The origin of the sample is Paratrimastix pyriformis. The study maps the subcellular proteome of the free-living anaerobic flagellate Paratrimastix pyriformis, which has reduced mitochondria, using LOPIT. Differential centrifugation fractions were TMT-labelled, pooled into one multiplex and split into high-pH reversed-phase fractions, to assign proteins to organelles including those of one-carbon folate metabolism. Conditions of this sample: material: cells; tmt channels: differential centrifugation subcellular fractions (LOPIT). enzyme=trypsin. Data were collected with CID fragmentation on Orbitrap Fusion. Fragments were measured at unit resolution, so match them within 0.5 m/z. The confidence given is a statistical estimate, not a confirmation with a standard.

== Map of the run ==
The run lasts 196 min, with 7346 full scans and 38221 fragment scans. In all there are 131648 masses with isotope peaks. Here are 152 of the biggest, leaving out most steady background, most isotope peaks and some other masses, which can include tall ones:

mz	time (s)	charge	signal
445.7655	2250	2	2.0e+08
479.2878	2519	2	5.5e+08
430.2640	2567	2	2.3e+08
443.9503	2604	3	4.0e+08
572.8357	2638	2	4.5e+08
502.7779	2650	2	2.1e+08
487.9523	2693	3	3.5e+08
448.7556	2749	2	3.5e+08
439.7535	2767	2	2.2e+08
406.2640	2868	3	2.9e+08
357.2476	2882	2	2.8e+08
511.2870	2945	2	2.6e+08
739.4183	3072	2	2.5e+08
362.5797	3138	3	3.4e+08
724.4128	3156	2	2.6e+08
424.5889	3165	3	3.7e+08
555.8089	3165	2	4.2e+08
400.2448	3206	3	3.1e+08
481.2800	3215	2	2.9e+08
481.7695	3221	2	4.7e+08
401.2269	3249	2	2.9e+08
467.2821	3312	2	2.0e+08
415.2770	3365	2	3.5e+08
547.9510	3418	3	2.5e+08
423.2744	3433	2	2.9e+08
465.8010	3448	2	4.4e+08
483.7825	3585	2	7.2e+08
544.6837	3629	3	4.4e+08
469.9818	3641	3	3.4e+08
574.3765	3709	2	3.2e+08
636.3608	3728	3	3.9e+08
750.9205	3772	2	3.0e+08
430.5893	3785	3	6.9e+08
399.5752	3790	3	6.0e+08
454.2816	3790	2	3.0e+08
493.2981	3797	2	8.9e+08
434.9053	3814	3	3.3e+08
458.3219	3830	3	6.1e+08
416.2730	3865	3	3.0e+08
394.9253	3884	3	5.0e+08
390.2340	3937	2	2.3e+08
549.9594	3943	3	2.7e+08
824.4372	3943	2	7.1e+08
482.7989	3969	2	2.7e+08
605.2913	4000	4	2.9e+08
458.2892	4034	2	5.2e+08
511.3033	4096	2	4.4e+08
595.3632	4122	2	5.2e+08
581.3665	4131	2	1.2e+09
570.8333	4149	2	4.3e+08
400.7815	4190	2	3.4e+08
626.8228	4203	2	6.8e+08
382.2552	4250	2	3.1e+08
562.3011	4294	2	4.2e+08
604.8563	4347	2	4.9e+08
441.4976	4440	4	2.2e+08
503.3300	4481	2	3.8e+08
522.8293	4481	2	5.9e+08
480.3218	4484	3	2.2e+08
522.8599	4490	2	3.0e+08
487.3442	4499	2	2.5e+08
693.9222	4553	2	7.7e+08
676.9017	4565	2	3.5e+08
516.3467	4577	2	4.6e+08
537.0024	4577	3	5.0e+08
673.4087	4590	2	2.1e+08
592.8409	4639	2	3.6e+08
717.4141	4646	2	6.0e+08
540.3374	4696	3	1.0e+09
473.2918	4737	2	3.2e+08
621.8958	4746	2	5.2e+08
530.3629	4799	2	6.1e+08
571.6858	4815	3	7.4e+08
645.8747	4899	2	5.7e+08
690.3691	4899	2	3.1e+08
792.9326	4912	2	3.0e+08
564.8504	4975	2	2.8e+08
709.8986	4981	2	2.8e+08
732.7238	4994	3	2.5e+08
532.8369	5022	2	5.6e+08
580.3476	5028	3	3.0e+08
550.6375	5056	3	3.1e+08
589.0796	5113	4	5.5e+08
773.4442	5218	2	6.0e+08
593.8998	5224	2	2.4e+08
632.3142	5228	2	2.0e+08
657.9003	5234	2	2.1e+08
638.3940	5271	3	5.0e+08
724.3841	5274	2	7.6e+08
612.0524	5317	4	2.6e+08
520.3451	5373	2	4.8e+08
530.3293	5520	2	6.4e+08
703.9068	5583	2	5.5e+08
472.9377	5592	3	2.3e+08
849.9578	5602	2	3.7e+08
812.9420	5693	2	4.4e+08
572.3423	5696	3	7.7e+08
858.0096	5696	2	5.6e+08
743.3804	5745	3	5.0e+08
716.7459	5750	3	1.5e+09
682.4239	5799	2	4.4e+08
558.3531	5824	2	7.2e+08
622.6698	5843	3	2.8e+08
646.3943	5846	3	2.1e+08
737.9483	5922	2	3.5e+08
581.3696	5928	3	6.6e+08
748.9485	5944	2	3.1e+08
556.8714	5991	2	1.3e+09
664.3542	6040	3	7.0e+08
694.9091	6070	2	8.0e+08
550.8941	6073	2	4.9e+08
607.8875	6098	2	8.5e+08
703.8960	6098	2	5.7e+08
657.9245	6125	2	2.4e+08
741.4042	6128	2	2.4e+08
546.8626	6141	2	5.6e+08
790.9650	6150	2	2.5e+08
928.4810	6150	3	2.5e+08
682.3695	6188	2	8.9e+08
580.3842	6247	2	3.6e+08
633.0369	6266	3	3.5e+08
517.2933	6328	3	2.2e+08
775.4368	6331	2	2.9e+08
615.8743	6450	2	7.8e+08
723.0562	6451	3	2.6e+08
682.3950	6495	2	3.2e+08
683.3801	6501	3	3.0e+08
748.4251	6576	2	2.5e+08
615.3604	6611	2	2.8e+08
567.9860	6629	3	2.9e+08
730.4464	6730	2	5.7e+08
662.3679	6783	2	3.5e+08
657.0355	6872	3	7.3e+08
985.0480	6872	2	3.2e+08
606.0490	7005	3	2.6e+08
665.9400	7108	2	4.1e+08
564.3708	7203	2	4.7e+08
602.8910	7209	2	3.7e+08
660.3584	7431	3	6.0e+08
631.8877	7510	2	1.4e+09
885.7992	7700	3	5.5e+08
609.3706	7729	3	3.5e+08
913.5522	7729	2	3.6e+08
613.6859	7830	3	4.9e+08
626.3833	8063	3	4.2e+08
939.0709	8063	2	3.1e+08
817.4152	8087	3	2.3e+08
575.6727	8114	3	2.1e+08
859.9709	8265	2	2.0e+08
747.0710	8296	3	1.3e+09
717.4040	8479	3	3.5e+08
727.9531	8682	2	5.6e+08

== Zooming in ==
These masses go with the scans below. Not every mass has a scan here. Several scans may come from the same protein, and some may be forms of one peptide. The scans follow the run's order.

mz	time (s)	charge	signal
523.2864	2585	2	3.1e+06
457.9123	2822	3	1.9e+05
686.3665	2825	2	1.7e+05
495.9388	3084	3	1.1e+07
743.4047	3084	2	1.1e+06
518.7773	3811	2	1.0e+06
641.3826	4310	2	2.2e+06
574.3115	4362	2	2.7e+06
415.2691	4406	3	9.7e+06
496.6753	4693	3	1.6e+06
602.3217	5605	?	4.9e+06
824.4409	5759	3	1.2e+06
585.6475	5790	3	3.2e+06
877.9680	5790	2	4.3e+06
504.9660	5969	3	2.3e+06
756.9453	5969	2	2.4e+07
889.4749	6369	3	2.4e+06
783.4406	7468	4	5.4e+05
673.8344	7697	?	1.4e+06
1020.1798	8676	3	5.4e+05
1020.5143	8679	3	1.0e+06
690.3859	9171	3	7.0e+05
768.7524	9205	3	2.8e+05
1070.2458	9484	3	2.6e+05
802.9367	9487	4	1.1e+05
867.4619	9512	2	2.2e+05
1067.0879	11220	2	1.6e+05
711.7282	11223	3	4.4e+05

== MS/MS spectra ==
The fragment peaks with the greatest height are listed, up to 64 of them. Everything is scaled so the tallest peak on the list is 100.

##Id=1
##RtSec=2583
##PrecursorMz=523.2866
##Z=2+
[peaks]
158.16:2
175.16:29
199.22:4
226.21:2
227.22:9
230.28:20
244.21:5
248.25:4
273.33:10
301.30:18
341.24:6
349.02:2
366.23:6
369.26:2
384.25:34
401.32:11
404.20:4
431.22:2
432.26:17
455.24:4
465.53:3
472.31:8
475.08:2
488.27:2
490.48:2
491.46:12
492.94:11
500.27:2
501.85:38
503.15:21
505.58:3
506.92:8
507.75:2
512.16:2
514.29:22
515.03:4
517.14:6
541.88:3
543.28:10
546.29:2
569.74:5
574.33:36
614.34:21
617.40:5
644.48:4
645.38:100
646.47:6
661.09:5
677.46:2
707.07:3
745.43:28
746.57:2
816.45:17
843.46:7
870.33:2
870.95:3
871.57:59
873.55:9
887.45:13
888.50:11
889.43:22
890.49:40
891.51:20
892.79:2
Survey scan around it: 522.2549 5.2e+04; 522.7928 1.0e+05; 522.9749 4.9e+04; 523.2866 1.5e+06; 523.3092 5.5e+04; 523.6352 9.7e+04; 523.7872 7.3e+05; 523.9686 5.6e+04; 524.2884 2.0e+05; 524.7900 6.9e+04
Proposed peptides:
  (+229.16)-AMAAAPER 99%
Source protein: 97 kDa heat shock protein (PAPYR_1497, A0ABQ8UTH8)
Identified fragments: 645.38: b5, 871.57: b7, 574.33: b4, 384.25: y3-NH3, 175.16: y1, 745.43: y7, 514.29: parent-H2O 2+, 614.34: y6, 301.30: b1, 432.26: b2, 401.32: y3, 273.33: a1, 543.28: y5, 472.31: y4, 843.46: a7, 646.47: b5 iso1, 617.40: a5, 455.24: y4-NH3, 404.20: a2, 746.57: y7 iso1, 158.16: y1-NH3

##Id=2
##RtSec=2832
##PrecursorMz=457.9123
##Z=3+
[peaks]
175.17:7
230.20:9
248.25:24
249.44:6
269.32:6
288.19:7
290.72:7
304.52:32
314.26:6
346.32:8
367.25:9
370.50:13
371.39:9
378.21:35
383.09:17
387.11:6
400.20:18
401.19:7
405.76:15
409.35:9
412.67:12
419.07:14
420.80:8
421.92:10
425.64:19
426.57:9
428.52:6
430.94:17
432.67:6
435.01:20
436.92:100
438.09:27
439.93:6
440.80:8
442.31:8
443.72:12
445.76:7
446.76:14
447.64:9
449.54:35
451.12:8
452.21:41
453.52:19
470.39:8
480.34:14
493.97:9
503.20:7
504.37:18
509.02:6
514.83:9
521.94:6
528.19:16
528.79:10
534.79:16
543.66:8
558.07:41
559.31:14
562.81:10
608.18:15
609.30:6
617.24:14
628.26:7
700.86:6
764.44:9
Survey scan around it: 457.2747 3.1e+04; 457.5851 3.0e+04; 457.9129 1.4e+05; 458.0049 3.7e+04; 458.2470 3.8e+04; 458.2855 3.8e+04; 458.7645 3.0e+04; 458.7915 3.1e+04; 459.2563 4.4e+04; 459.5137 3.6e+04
Proposed peptides:
  (+229.16)-HLQM(+15.99)LAEER 98%
Source protein: 97 kDa heat shock protein (PAPYR_1497, A0ABQ8UTH8)
Identified fragments: 378.21: b4 2+, 304.52: b3 2+ or y2, 435.01: b5 2+, 504.37: y4, 383.09: y6 2+, 534.79: b7 2+, 446.76: y7 2+, 480.34: b2, 617.24: y5, 367.25: b1, 764.44: y6, 470.39: b6 2+, 503.20: y8 2+, 175.17: y1

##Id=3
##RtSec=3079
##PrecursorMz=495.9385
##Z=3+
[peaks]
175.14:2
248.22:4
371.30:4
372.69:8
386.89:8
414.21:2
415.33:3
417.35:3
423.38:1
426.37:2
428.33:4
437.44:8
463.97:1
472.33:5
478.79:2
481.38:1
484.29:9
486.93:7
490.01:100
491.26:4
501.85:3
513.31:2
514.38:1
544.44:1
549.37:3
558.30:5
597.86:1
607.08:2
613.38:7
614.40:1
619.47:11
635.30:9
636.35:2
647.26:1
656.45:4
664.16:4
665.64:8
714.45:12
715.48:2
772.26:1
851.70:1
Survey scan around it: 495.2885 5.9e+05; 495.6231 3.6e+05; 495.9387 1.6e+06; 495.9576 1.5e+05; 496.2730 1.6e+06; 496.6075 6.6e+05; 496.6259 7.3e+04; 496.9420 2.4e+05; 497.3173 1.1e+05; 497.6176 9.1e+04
Proposed peptides:
  (+229.16)-NQYHTEIPVR 99%
Source protein: Proteasome subunit alpha type-3 (PAPYR_10612, A0ABQ8U9T7)
Identified fragments: 490.01: parent-H2O 3+, 714.45: y6, 635.30: b3, 484.29: y4, 386.89: b4 2+, 437.44: b5 2+, 613.38: y5, 558.30: b7 2+, 472.33: b2, 371.30: y3, 656.45: b9 2+, 428.33: b5-H2O 2+, 417.35: y7-H2O 2+, 501.85: b6 2+, 549.37: b7-H2O 2+, 607.08: b8 2+, 426.37: y7 2+, 715.48: y6 iso1, 636.35: b3 iso1, 614.40: y5 iso1

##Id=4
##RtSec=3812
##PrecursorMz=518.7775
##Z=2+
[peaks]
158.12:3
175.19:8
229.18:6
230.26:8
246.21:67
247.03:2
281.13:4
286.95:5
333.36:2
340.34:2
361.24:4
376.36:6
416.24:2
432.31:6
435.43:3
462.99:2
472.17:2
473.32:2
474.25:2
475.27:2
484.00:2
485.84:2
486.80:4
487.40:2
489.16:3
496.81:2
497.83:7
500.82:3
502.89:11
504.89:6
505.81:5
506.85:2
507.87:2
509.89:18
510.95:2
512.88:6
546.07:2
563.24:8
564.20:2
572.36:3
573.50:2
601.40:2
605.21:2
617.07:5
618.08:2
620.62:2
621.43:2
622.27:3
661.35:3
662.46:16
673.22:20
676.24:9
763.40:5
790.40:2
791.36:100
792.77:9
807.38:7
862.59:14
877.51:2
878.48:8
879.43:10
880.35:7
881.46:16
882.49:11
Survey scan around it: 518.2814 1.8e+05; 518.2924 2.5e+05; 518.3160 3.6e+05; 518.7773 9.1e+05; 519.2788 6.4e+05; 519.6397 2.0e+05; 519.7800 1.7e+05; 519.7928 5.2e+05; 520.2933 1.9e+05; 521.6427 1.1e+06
Proposed peptides: no reliable match

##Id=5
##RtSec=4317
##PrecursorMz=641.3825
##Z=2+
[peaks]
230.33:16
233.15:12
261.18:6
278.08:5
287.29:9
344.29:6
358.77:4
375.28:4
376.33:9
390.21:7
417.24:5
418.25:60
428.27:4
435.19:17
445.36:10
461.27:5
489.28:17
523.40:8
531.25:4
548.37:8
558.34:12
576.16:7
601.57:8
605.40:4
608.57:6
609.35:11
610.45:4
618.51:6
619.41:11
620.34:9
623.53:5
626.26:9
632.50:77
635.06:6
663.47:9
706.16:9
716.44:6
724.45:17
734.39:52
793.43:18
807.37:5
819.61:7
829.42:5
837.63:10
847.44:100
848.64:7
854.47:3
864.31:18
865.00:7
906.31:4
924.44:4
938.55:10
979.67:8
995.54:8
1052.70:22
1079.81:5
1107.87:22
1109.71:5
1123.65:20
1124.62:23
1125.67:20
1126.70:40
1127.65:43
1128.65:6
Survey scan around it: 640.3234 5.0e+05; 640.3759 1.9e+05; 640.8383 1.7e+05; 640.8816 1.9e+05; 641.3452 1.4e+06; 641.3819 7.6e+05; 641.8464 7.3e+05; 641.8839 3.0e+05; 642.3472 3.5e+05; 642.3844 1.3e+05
Proposed peptides:
  (+229.16)-NTISNFK(+229.16) 95%
Source protein: 97 kDa heat shock protein (PAPYR_1497, A0ABQ8UTH8)
Identified fragments: 632.50: parent-H2O 2+, 724.45: y4, 558.34: b3, 619.41: y3-H2O, 445.36: b2, 938.55: y6, 837.63: y5, 376.33: y1, 523.40: y2, 819.61: y5-H2O, 344.29: b1, 417.24: a2, 428.27: b2-NH3

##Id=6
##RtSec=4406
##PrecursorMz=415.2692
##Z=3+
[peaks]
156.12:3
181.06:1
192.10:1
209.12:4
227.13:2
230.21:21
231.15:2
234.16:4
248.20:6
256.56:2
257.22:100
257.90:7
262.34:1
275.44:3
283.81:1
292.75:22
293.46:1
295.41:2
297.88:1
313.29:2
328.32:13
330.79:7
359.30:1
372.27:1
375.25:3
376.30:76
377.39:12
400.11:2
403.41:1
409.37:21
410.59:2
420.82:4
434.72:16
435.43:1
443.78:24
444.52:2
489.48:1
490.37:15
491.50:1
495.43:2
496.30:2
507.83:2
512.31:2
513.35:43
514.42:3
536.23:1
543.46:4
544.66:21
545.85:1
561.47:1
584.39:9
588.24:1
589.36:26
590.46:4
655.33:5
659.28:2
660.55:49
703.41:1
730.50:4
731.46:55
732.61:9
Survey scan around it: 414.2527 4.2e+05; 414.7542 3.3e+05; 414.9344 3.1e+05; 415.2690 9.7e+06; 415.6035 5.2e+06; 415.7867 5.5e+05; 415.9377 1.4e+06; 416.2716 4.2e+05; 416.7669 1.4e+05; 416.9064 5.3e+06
Proposed peptides:
  (+229.16)-FLVAAHK(+229.16) 99%
Source protein: 97 kDa heat shock protein (PAPYR_1497, A0ABQ8UTH8)
Identified fragments: 257.22: y2 2+, 376.30: y1, 731.46: b5, 660.55: b4, 513.35: y2, 589.36: b3, 292.75: y3 2+, 409.37: parent-H2O 3+, 434.72: b6 2+ or y6 2+, 490.37: b2, 328.32: y4 2+, 377.39: y1 iso1, 732.61: b5 iso1, 584.39: y3, 330.79: b4 2+, 655.33: y4, 590.46: b3 iso1, 514.42: y2 iso1, 491.50: b2 iso1

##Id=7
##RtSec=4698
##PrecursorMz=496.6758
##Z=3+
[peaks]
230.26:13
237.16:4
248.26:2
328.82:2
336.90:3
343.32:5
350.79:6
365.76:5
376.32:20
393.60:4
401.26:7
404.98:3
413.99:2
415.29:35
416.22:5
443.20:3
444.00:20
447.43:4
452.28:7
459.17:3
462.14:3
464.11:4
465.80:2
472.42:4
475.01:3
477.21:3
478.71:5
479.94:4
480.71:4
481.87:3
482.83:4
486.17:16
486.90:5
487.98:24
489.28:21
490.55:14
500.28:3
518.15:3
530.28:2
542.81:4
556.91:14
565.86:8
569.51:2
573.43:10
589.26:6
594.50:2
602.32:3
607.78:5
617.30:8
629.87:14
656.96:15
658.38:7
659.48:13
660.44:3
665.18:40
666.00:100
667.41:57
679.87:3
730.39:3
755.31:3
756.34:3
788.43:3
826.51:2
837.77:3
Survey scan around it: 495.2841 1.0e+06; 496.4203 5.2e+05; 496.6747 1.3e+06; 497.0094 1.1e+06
Proposed peptides:
  (+229.16)-LK(+229.16)EGIIK(+229.16) 95%
Source protein: Adhesin domain-containing protein (PAPYR_2021, A0ABQ8USE1)
Identified fragments: 415.29: b3 2+, 489.28: y2, 444.00: b4 2+, 376.32: y1, 556.91: b6 2+, 659.48: y4, 573.43: y6 2+, 343.32: b1, 788.43: y5, 660.44: y4 iso1

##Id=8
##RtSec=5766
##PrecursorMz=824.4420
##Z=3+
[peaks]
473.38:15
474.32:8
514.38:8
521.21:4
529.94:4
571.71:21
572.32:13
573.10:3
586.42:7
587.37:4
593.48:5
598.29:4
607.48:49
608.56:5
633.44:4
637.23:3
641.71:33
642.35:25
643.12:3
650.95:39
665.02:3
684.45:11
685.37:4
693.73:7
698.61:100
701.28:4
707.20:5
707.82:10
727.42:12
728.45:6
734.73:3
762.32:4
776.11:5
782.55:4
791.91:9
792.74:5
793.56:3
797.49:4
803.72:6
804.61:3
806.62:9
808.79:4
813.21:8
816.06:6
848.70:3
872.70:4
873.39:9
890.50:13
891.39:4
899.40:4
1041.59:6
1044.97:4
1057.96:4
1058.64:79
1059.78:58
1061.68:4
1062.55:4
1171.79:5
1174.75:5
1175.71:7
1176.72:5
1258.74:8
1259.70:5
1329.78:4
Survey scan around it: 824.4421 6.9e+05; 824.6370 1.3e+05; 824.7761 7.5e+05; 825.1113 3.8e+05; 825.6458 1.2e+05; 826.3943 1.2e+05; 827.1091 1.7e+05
Proposed peptides:
  (+229.16)-ALIAEYHDASLPANTATQISR 99%
Source protein: 97 kDa heat shock protein (PAPYR_1497, A0ABQ8UTH8)
Identified fragments: 698.61: b11-H2O 2+, 1058.64: y10, 1059.78: y10 iso1, 607.48: b9 2+, 650.95: b10 2+, 571.71: b8 2+, 890.50: y8 or b6, 727.42: b5, 707.82: b11 2+, 873.39: y16 2+ or y8-NH3, 1258.74: y12, 1041.59: y10-NH3, 728.45: b5 iso1, 1259.70: y12 iso1, 1171.79: y11, 1329.78: y13, 529.94: y10 2+

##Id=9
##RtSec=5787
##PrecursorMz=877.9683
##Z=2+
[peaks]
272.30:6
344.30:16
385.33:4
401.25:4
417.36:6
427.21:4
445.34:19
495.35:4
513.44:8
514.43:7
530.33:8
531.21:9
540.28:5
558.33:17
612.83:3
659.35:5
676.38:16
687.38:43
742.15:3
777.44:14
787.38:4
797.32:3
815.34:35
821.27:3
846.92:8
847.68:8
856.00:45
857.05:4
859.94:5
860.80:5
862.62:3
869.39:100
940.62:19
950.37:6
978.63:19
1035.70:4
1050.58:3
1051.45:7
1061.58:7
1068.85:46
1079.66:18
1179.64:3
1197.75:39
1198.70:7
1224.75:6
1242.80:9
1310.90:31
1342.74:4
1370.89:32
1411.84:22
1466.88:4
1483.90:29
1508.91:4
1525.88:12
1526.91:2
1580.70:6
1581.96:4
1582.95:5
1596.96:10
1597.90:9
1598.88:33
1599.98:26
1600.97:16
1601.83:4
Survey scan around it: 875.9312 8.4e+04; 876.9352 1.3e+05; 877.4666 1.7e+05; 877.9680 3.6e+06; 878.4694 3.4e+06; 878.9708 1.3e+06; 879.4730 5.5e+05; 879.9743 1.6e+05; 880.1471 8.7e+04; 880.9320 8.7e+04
Proposed peptides:
  (+229.16)-NTLEQYTYQIPR 99%
Source protein: 97 kDa heat shock protein (PAPYR_1497, A0ABQ8UTH8)
Identified fragments: 869.39: parent-H2O 2+, 1068.85: y8, 687.38: b4, 1197.75: y9, 815.34: b5, 1370.89: b9, 1310.90: y10, 1483.90: b10, 1411.84: y11, 940.62: y7, 978.63: b6, 445.34: b2, 1079.66: b7, 558.33: b3, 344.30: b1, 676.38: y5, 777.44: y6, 1242.80: b8, 513.44: y4, 530.33: a3, 1061.58: b7-H2O, 1198.70: y9 iso1, 272.30: y2, 1224.75: b8-H2O, 417.36: a2, 1342.74: a9, 1466.88: b10-NH3, 385.33: y3, 427.21: b2-H2O, 495.35: y4-H2O, 1179.64: y9-H2O, 1050.58: y8-H2O

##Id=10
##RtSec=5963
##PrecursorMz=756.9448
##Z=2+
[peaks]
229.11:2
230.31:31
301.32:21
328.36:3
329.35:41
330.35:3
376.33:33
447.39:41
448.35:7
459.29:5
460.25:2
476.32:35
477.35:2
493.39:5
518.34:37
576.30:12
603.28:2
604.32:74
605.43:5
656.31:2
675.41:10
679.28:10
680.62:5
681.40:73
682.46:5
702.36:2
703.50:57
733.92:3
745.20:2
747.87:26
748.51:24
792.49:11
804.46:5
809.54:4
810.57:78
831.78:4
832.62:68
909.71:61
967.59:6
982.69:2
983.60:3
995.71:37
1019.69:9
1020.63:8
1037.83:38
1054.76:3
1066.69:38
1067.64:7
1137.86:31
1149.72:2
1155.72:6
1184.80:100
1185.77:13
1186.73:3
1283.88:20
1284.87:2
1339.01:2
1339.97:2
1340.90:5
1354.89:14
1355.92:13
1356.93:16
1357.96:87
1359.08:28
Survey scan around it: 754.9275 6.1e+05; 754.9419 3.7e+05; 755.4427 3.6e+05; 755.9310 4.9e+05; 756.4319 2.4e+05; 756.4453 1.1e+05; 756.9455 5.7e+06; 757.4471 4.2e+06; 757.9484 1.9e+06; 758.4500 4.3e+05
Proposed peptides:
  (+229.16)-VFQVEYAAK(+229.16) 99%
Source protein: Proteasome subunit alpha type-3 (PAPYR_10612, A0ABQ8U9T7)
Identified fragments: 1184.80: y8, 810.57: y5, 604.32: b3, 681.40: y4, 832.62: b5, 909.71: y6, 703.50: b4, 329.35: b1, 447.39: y2, 1037.83: y7, 1066.69: b7, 518.34: y3, 995.71: b6, 476.32: b2, 376.33: y1, 1137.86: b8, 747.87: parent-H2O 2+, 301.32: a1, 1185.77: y8 iso1, 576.30: a3, 792.49: y5-H2O, 1019.69: y7-H2O, 1067.64: b7 iso1, 967.59: a6, 682.46: y4 iso1, 605.43: b3 iso1, 477.35: b2 iso1

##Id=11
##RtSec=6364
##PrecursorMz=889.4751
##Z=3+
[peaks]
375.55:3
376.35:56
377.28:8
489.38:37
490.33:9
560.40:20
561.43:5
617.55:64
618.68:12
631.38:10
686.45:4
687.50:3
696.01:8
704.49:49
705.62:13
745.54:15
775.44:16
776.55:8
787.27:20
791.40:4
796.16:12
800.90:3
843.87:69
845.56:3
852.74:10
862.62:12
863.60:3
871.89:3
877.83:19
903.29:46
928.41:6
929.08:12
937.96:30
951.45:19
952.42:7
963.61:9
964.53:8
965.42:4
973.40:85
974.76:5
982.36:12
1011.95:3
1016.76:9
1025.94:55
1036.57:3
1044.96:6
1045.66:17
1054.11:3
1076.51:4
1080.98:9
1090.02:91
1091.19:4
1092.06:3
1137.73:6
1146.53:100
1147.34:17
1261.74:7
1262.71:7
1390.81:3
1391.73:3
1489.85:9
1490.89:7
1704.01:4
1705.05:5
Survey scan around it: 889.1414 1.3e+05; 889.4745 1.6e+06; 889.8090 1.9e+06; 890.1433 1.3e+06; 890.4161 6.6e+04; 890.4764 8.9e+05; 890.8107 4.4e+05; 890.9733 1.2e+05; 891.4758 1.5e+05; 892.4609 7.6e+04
Proposed peptides:
  (+229.16)-GASTSASC(+57.02)PNVEVTLTSASGAIK(+229.16) 99%
Source protein: Adhesin domain-containing protein (PAPYR_2021, A0ABQ8USE1)
Identified fragments: 1146.53: b22 2+, 1090.02: b21 2+, 617.55: y4, 376.35: y1, 1025.94: b19 2+, 704.49: y5, 903.29: b16 2+, 489.38: y2, 560.40: y3, 951.45: b8, 775.44: y6, 745.54: b13 2+, 705.62: y5 iso1, 796.16: b14 2+, 862.62: y7, 618.68: y4 iso1, 982.36: y17 2+ or b18 2+, 852.74: b15 2+, 631.38: b11 2+, 490.33: y2 iso1, 1016.76: b19-H2O 2+, 963.61: y8, 1489.85: b13, 776.55: y6 iso1, 696.01: b12 2+, 377.28: y1 iso1, 952.42: b8 iso1, 1261.74: b11, 1490.89: b13 iso1, 1262.71: b11 iso1, 1044.96: b20-H2O 2+, 561.43: y3 iso1, 1705.05: b15 iso1, 1704.01: b15, 791.40: b7, 1390.81: b12, 1391.73: b12 iso1, 863.60: y7 iso1, 1054.11: b20 2+, 845.56: y7-NH3

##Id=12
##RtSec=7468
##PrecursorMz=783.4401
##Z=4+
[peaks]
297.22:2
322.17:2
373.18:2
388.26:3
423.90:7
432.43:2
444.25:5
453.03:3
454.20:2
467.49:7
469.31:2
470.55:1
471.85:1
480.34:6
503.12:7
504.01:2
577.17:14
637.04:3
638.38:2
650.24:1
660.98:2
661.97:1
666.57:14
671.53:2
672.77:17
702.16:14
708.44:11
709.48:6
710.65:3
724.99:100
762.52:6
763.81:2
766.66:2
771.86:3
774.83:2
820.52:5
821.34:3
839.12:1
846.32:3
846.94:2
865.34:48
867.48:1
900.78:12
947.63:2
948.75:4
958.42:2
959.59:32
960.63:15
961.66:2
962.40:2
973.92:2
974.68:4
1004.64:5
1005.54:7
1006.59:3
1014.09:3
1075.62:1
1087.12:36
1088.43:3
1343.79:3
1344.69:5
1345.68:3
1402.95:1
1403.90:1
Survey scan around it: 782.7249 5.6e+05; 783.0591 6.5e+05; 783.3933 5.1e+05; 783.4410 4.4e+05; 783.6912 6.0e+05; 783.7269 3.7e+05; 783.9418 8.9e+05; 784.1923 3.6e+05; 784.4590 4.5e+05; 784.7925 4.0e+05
Proposed peptides:
  (+229.16)-MTAQNALPQFAPPALTC(+57.02)ADIGK(+229.16)K(+229.16) 85%
Source protein: 97 kDa heat shock protein (PAPYR_1497, A0ABQ8UTH8)
Identified fragments: 724.99: y16 3+, 865.34: y12 2+, 959.59: b7, 960.63: b7 iso1, 666.57: b10 2+, 702.16: b11 2+, 577.17: y12 3+, 900.78: y13 2+, 444.25: b2-H2O, 846.32: b6, 973.92: y14 2+

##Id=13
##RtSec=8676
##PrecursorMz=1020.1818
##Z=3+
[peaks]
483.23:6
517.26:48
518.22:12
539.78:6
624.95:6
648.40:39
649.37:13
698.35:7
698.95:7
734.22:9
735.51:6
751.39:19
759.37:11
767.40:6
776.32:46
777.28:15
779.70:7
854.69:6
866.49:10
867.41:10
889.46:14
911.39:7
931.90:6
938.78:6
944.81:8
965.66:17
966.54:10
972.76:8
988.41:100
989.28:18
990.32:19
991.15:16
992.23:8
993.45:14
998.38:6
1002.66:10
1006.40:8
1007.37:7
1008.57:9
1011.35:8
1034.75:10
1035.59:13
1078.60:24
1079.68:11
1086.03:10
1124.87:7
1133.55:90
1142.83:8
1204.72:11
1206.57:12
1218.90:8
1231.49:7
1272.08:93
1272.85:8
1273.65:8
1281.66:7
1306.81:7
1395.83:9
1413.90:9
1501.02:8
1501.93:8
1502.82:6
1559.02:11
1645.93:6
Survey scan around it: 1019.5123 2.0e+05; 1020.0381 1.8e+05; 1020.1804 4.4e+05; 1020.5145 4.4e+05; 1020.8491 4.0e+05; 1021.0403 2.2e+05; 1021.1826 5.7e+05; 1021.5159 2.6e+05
Proposed peptides:
  (+229.16)-SEYGTVVLSTFSGPEADVTIQMPGTSR 99%
Source protein: Adhesin domain-containing protein (PAPYR_2021, A0ABQ8USE1)
Identified fragments: 1272.08: b22 2+, 1133.55: b20-H2O 2+, 517.26: y5, 776.32: y7, 648.40: y6, 1078.60: b8, 990.32: y9, 751.39: y14 2+, 965.66: b7, 777.28: y7 iso1, 889.46: y8, 649.37: y6 iso1, 518.22: y5 iso1, 1206.57: b21 2+, 1204.72: y11, 759.37: y7-NH3, 1079.68: b8 iso1, 966.54: b7 iso1, 1086.03: b19 2+, 866.49: b6, 1413.90: b11, 1395.83: b11-H2O, 1501.93: y14, 1501.02: b12, 1645.93: y16, 1502.82: y14 iso1, 767.40: b5

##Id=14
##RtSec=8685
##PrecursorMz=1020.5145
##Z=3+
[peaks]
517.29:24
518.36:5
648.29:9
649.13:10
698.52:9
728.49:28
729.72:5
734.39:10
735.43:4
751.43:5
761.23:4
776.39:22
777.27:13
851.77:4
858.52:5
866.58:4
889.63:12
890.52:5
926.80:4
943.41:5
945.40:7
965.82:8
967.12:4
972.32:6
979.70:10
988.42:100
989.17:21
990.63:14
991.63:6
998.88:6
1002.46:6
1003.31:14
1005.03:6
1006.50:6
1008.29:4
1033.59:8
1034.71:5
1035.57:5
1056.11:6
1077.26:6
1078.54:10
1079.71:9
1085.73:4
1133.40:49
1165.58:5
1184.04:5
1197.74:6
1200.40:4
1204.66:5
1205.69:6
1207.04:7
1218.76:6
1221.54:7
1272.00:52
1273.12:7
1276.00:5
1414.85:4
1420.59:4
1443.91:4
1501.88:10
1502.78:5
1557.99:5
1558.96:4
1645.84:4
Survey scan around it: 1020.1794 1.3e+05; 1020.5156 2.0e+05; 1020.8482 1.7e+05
Proposed peptides:
  (+229.16)-SEYGTVVLSTFSGPEADVTIQMPGTSR as its M+1 isotope 99%
Source protein: Adhesin domain-containing protein (PAPYR_2021, A0ABQ8USE1)
Identified fragments: 1272.00: b22 2+, 1133.40: b20-H2O 2+, 517.29: y5, 776.39: y7, 990.63: y9, 777.27: y7 iso1, 889.63: y8, 1501.88: y14, 1078.54: b8, 648.29: y6, 965.82: b7, 991.63: y9 iso1, 1165.58: b9, 890.52: y8 iso1, 1204.66: y11, 751.43: y14 2+, 518.36: y5 iso1, 1557.99: b13, 1502.78: y14 iso1, 1085.73: b19 2+, 1645.84: y16, 866.58: b6

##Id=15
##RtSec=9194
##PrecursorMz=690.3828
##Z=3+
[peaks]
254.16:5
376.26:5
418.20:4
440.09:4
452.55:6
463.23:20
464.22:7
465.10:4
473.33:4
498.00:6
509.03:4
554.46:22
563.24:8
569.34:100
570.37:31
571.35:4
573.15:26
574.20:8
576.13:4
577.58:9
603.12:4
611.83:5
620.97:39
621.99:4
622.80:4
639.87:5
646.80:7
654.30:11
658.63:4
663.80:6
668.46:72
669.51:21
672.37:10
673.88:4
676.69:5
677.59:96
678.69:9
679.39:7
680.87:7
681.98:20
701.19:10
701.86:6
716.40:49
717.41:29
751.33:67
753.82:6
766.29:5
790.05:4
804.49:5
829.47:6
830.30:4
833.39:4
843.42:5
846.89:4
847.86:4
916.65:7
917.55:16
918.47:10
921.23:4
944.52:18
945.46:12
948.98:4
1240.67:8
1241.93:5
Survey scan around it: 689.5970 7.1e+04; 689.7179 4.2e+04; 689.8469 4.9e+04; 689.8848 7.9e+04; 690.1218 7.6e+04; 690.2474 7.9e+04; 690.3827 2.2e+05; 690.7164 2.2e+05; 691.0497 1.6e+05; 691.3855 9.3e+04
Proposed peptides:
  (+229.16)-LPEVPC(+57.02)SIDIFPPSLR 90%
Source protein: EGF-like domain-containing protein (PAPYR_1514, A0ABQ8UW96)
Identified fragments: 569.34: y5 or b3, 677.59: b10 2+, 668.46: b4, 751.33: y13 2+ or b11 2+, 716.40: y6, 620.97: b9 2+, 717.41: y6 iso1, 573.15: y10 2+, 554.46: b8-H2O 2+, 669.51: b4 iso1, 463.23: b6 2+, 944.52: y8, 945.46: y8 iso1, 701.19: y12 2+, 563.24: b8 2+, 1240.67: b9, 829.47: y7, 611.83: b9-H2O 2+

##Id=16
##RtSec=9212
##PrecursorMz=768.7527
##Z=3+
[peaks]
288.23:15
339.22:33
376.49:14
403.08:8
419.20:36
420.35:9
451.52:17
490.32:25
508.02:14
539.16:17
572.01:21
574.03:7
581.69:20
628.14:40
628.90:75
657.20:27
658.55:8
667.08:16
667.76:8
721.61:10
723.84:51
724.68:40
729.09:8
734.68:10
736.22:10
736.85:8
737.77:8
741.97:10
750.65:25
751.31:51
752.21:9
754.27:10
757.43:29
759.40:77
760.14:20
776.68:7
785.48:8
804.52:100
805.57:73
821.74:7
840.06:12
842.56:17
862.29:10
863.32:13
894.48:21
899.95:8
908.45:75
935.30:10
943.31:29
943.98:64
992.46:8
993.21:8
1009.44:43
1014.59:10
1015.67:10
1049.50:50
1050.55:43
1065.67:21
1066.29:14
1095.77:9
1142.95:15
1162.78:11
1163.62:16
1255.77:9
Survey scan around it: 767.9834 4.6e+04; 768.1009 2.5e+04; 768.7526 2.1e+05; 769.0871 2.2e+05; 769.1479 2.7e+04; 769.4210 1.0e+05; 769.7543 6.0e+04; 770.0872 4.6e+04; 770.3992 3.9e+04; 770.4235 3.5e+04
Proposed peptides:
  (+229.16)-ASVGLFPLQLGEQNMAMLR 99%
Source protein: EGF-like domain-containing protein (PAPYR_1514, A0ABQ8UW96)
Identified fragments: 804.52: b6, 908.45: b15 2+, 943.98: b16 2+, 751.31: y13 2+, 1049.50: y9, 1009.44: b17 2+, 628.14: b10 2+, 419.20: y3, 657.20: b11 2+, 490.32: y4, 572.01: b9 2+, 1065.67: b18 2+, 581.69: y10 2+, 842.56: b14 2+, 288.23: y2, 508.02: b8 2+, 863.32: y7, 1014.59: b8, 721.61: b12 2+, 741.97: y13-H2O 2+, 1255.77: b10, 420.35: y3 iso1, 992.46: y8, 785.48: b13 2+, 776.68: b13-H2O 2+

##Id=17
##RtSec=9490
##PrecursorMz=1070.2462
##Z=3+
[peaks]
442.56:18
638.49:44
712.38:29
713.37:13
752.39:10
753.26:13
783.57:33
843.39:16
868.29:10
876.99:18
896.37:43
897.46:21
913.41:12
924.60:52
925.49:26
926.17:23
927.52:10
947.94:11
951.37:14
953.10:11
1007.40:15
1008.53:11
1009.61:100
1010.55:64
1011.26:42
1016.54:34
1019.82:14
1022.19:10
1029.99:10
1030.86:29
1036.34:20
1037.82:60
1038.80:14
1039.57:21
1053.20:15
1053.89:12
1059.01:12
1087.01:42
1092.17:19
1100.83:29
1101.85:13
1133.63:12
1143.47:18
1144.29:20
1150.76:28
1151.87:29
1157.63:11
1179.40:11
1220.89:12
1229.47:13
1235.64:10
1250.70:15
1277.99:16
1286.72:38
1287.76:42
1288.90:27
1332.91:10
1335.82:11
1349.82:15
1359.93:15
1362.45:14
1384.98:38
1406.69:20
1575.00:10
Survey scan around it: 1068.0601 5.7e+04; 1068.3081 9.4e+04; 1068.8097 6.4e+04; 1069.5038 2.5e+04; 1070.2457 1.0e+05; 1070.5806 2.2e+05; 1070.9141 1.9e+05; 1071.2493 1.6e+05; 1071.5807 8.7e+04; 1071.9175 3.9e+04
Proposed peptides:
  (+229.16)-GYFDAIIPEGLTENTAHLLATNPVPGLR 90%
Source protein: EGF-like domain-containing protein (PAPYR_1514, A0ABQ8UW96)
Identified fragments: 1009.61: b7, 1010.55: b7 iso1, 1037.82: y10, 924.60: y9, 638.49: y6, 1287.76: y12, 1087.01: b18 2+, 783.57: b5, 1100.83: y21 2+, 712.38: b4, 1150.76: y11, 1288.90: y12 iso1, 925.49: y9 iso1, 926.17: b15 2+, 1143.47: b19 2+, 1038.80: y10 iso1, 713.37: b4 iso1, 1229.47: b21 2+, 752.39: y7, 1235.64: b9, 1029.99: b17 2+

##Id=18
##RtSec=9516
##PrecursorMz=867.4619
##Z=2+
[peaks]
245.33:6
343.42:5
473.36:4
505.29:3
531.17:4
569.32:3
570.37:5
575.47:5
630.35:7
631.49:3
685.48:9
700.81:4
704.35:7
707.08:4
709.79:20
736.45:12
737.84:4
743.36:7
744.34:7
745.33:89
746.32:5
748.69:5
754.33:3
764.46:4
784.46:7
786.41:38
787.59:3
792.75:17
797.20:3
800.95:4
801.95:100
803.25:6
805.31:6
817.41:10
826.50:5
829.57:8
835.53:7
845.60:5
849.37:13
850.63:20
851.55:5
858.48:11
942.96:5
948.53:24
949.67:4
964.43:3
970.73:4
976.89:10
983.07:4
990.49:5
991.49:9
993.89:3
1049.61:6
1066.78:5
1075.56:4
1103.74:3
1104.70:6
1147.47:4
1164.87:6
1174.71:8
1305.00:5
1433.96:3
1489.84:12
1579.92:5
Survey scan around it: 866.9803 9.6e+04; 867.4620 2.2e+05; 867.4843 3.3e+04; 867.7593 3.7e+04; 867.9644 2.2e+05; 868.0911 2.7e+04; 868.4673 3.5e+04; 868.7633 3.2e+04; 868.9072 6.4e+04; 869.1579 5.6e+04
Proposed peptides:
  (+229.16)-LAGVDTPSGFDEALL 99%
Source protein: Adhesin domain-containing protein (PAPYR_2021, A0ABQ8USE1)
Identified fragments: 786.41: b6, 948.53: y9, 1489.84: b13, 858.48: parent-H2O 2+, 685.48: b5, 1174.71: b10, 245.33: y2, 1049.61: y10, 570.37: b4, 343.42: b1, 949.67: y9 iso1, 764.46: y7, 970.73: b8, 787.59: b6 iso1

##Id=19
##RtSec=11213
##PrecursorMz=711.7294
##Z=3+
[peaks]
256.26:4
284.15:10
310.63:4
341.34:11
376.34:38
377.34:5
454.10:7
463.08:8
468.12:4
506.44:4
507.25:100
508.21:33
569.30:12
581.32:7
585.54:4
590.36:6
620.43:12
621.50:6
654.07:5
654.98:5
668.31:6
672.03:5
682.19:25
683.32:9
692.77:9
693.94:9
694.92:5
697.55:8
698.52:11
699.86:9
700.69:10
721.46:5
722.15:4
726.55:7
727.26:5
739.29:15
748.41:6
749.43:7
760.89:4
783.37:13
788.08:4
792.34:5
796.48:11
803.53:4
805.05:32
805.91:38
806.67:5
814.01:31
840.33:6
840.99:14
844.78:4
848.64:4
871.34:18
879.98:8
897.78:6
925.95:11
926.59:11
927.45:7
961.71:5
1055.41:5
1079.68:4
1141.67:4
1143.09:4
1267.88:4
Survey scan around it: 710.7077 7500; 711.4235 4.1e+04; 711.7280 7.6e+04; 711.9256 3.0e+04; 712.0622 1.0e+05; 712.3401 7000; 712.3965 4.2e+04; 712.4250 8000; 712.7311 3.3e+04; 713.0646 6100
Proposed peptides:
  (+42.01)-AAVGIDLGSEVSTVATLMK(+229.16) 99%
Source protein: 97 kDa heat shock protein (PAPYR_1497, A0ABQ8UTH8)
Identified fragments: 507.25: y2, 376.34: y1, 508.21: y2 iso1, 805.05: b17-H2O 2+, 814.01: b17 2+, 682.19: b7, 739.29: b8, 783.37: y13 2+, 569.30: b6, 620.43: y3, 925.95: y16 2+, 341.34: b4, 284.15: b3, 683.32: b7 iso1, 454.10: b5, 726.55: y12 2+, 748.41: b16-H2O 2+, 621.50: y3 iso1, 792.34: y5, 377.34: y1 iso1, 1079.68: y8, 1141.67: b12, 256.26: a3

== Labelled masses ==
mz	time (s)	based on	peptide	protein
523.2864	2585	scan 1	(+229.16)-AMAAAPER	97 kDa heat shock protein (A0ABQ8UTH8)
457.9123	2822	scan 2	(+229.16)-HLQM(+15.99)LAEER	97 kDa heat shock protein (A0ABQ8UTH8)
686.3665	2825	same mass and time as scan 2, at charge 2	(+229.16)-HLQM(+15.99)LAEER	97 kDa heat shock protein (A0ABQ8UTH8)
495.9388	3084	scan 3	(+229.16)-NQYHTEIPVR	Proteasome subunit alpha type-3 (A0ABQ8U9T7)
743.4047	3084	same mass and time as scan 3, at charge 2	(+229.16)-NQYHTEIPVR	Proteasome subunit alpha type-3 (A0ABQ8U9T7)
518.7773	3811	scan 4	not assigned	-
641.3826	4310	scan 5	(+229.16)-NTISNFK(+229.16)	97 kDa heat shock protein (A0ABQ8UTH8)
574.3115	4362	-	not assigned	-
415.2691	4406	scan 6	(+229.16)-FLVAAHK(+229.16)	97 kDa heat shock protein (A0ABQ8UTH8)
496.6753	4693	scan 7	(+229.16)-LK(+229.16)EGIIK(+229.16)	Adhesin domain-containing protein (A0ABQ8USE1)
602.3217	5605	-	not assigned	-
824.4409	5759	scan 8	(+229.16)-ALIAEYHDASLPANTATQISR	97 kDa heat shock protein (A0ABQ8UTH8)
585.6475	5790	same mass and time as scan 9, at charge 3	(+229.16)-NTLEQYTYQIPR	97 kDa heat shock protein (A0ABQ8UTH8)
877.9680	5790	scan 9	(+229.16)-NTLEQYTYQIPR	97 kDa heat shock protein (A0ABQ8UTH8)
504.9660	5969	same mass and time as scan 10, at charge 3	(+229.16)-VFQVEYAAK(+229.16)	Proteasome subunit alpha type-3 (A0ABQ8U9T7)
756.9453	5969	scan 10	(+229.16)-VFQVEYAAK(+229.16)	Proteasome subunit alpha type-3 (A0ABQ8U9T7)
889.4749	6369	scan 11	(+229.16)-GASTSASC(+57.02)PNVEVTLTSASGAIK(+229.16)	Adhesin domain-containing protein (A0ABQ8USE1)
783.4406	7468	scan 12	(+229.16)-MTAQNALPQFAPPALTC(+57.02)ADIGK(+229.16)K(+229.16)	97 kDa heat shock protein (A0ABQ8UTH8)
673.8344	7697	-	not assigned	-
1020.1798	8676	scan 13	(+229.16)-SEYGTVVLSTFSGPEADVTIQMPGTSR	Adhesin domain-containing protein (A0ABQ8USE1)
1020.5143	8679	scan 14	(+229.16)-SEYGTVVLSTFSGPEADVTIQMPGTSR as its M+1 isotope	Adhesin domain-containing protein (A0ABQ8USE1)
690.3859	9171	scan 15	(+229.16)-LPEVPC(+57.02)SIDIFPPSLR	EGF-like domain-containing protein (A0ABQ8UW96)
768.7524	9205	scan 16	(+229.16)-ASVGLFPLQLGEQNMAMLR	EGF-like domain-containing protein (A0ABQ8UW96)
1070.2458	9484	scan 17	(+229.16)-GYFDAIIPEGLTENTAHLLATNPVPGLR	EGF-like domain-containing protein (A0ABQ8UW96)
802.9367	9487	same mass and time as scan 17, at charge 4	(+229.16)-GYFDAIIPEGLTENTAHLLATNPVPGLR	EGF-like domain-containing protein (A0ABQ8UW96)
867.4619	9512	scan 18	(+229.16)-LAGVDTPSGFDEALL	Adhesin domain-containing protein (A0ABQ8USE1)
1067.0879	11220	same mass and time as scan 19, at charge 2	(+42.01)-AAVGIDLGSEVSTVATLMK(+229.16)	97 kDa heat shock protein (A0ABQ8UTH8)
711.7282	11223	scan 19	(+42.01)-AAVGIDLGSEVSTVATLMK(+229.16)	97 kDa heat shock protein (A0ABQ8UTH8)

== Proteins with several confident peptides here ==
- Scans 1, 2, 5, 6, 8, 9, 12 and 19: 8 peptides of 97 kDa heat shock protein (PAPYR_1497, A0ABQ8UTH8). These scans cover residues 2-20, 73-79, 280-286, 461-481, 694-702, 712-723, 808-815 and 841-863 of its 964 residues.
- Scans 3 and 10: 2 peptides of Proteasome subunit alpha type-3 (PAPYR_10612, A0ABQ8U9T7). These scans cover residues 22-30 and 101-110 of its 251 residues.
- Scans 7, 11, 13, 14 and 18: 4 peptides of Adhesin domain-containing protein (PAPYR_2021, A0ABQ8USE1). These scans cover residues 248-262, 266-292 and 415-444 of its 451 residues.
- Scans 15, 16 and 17: 3 peptides of EGF-like domain-containing protein (PAPYR_1514, A0ABQ8UW96). These scans cover residues 903-930, 2329-2347 and 2387-2402 of its 2427 residues.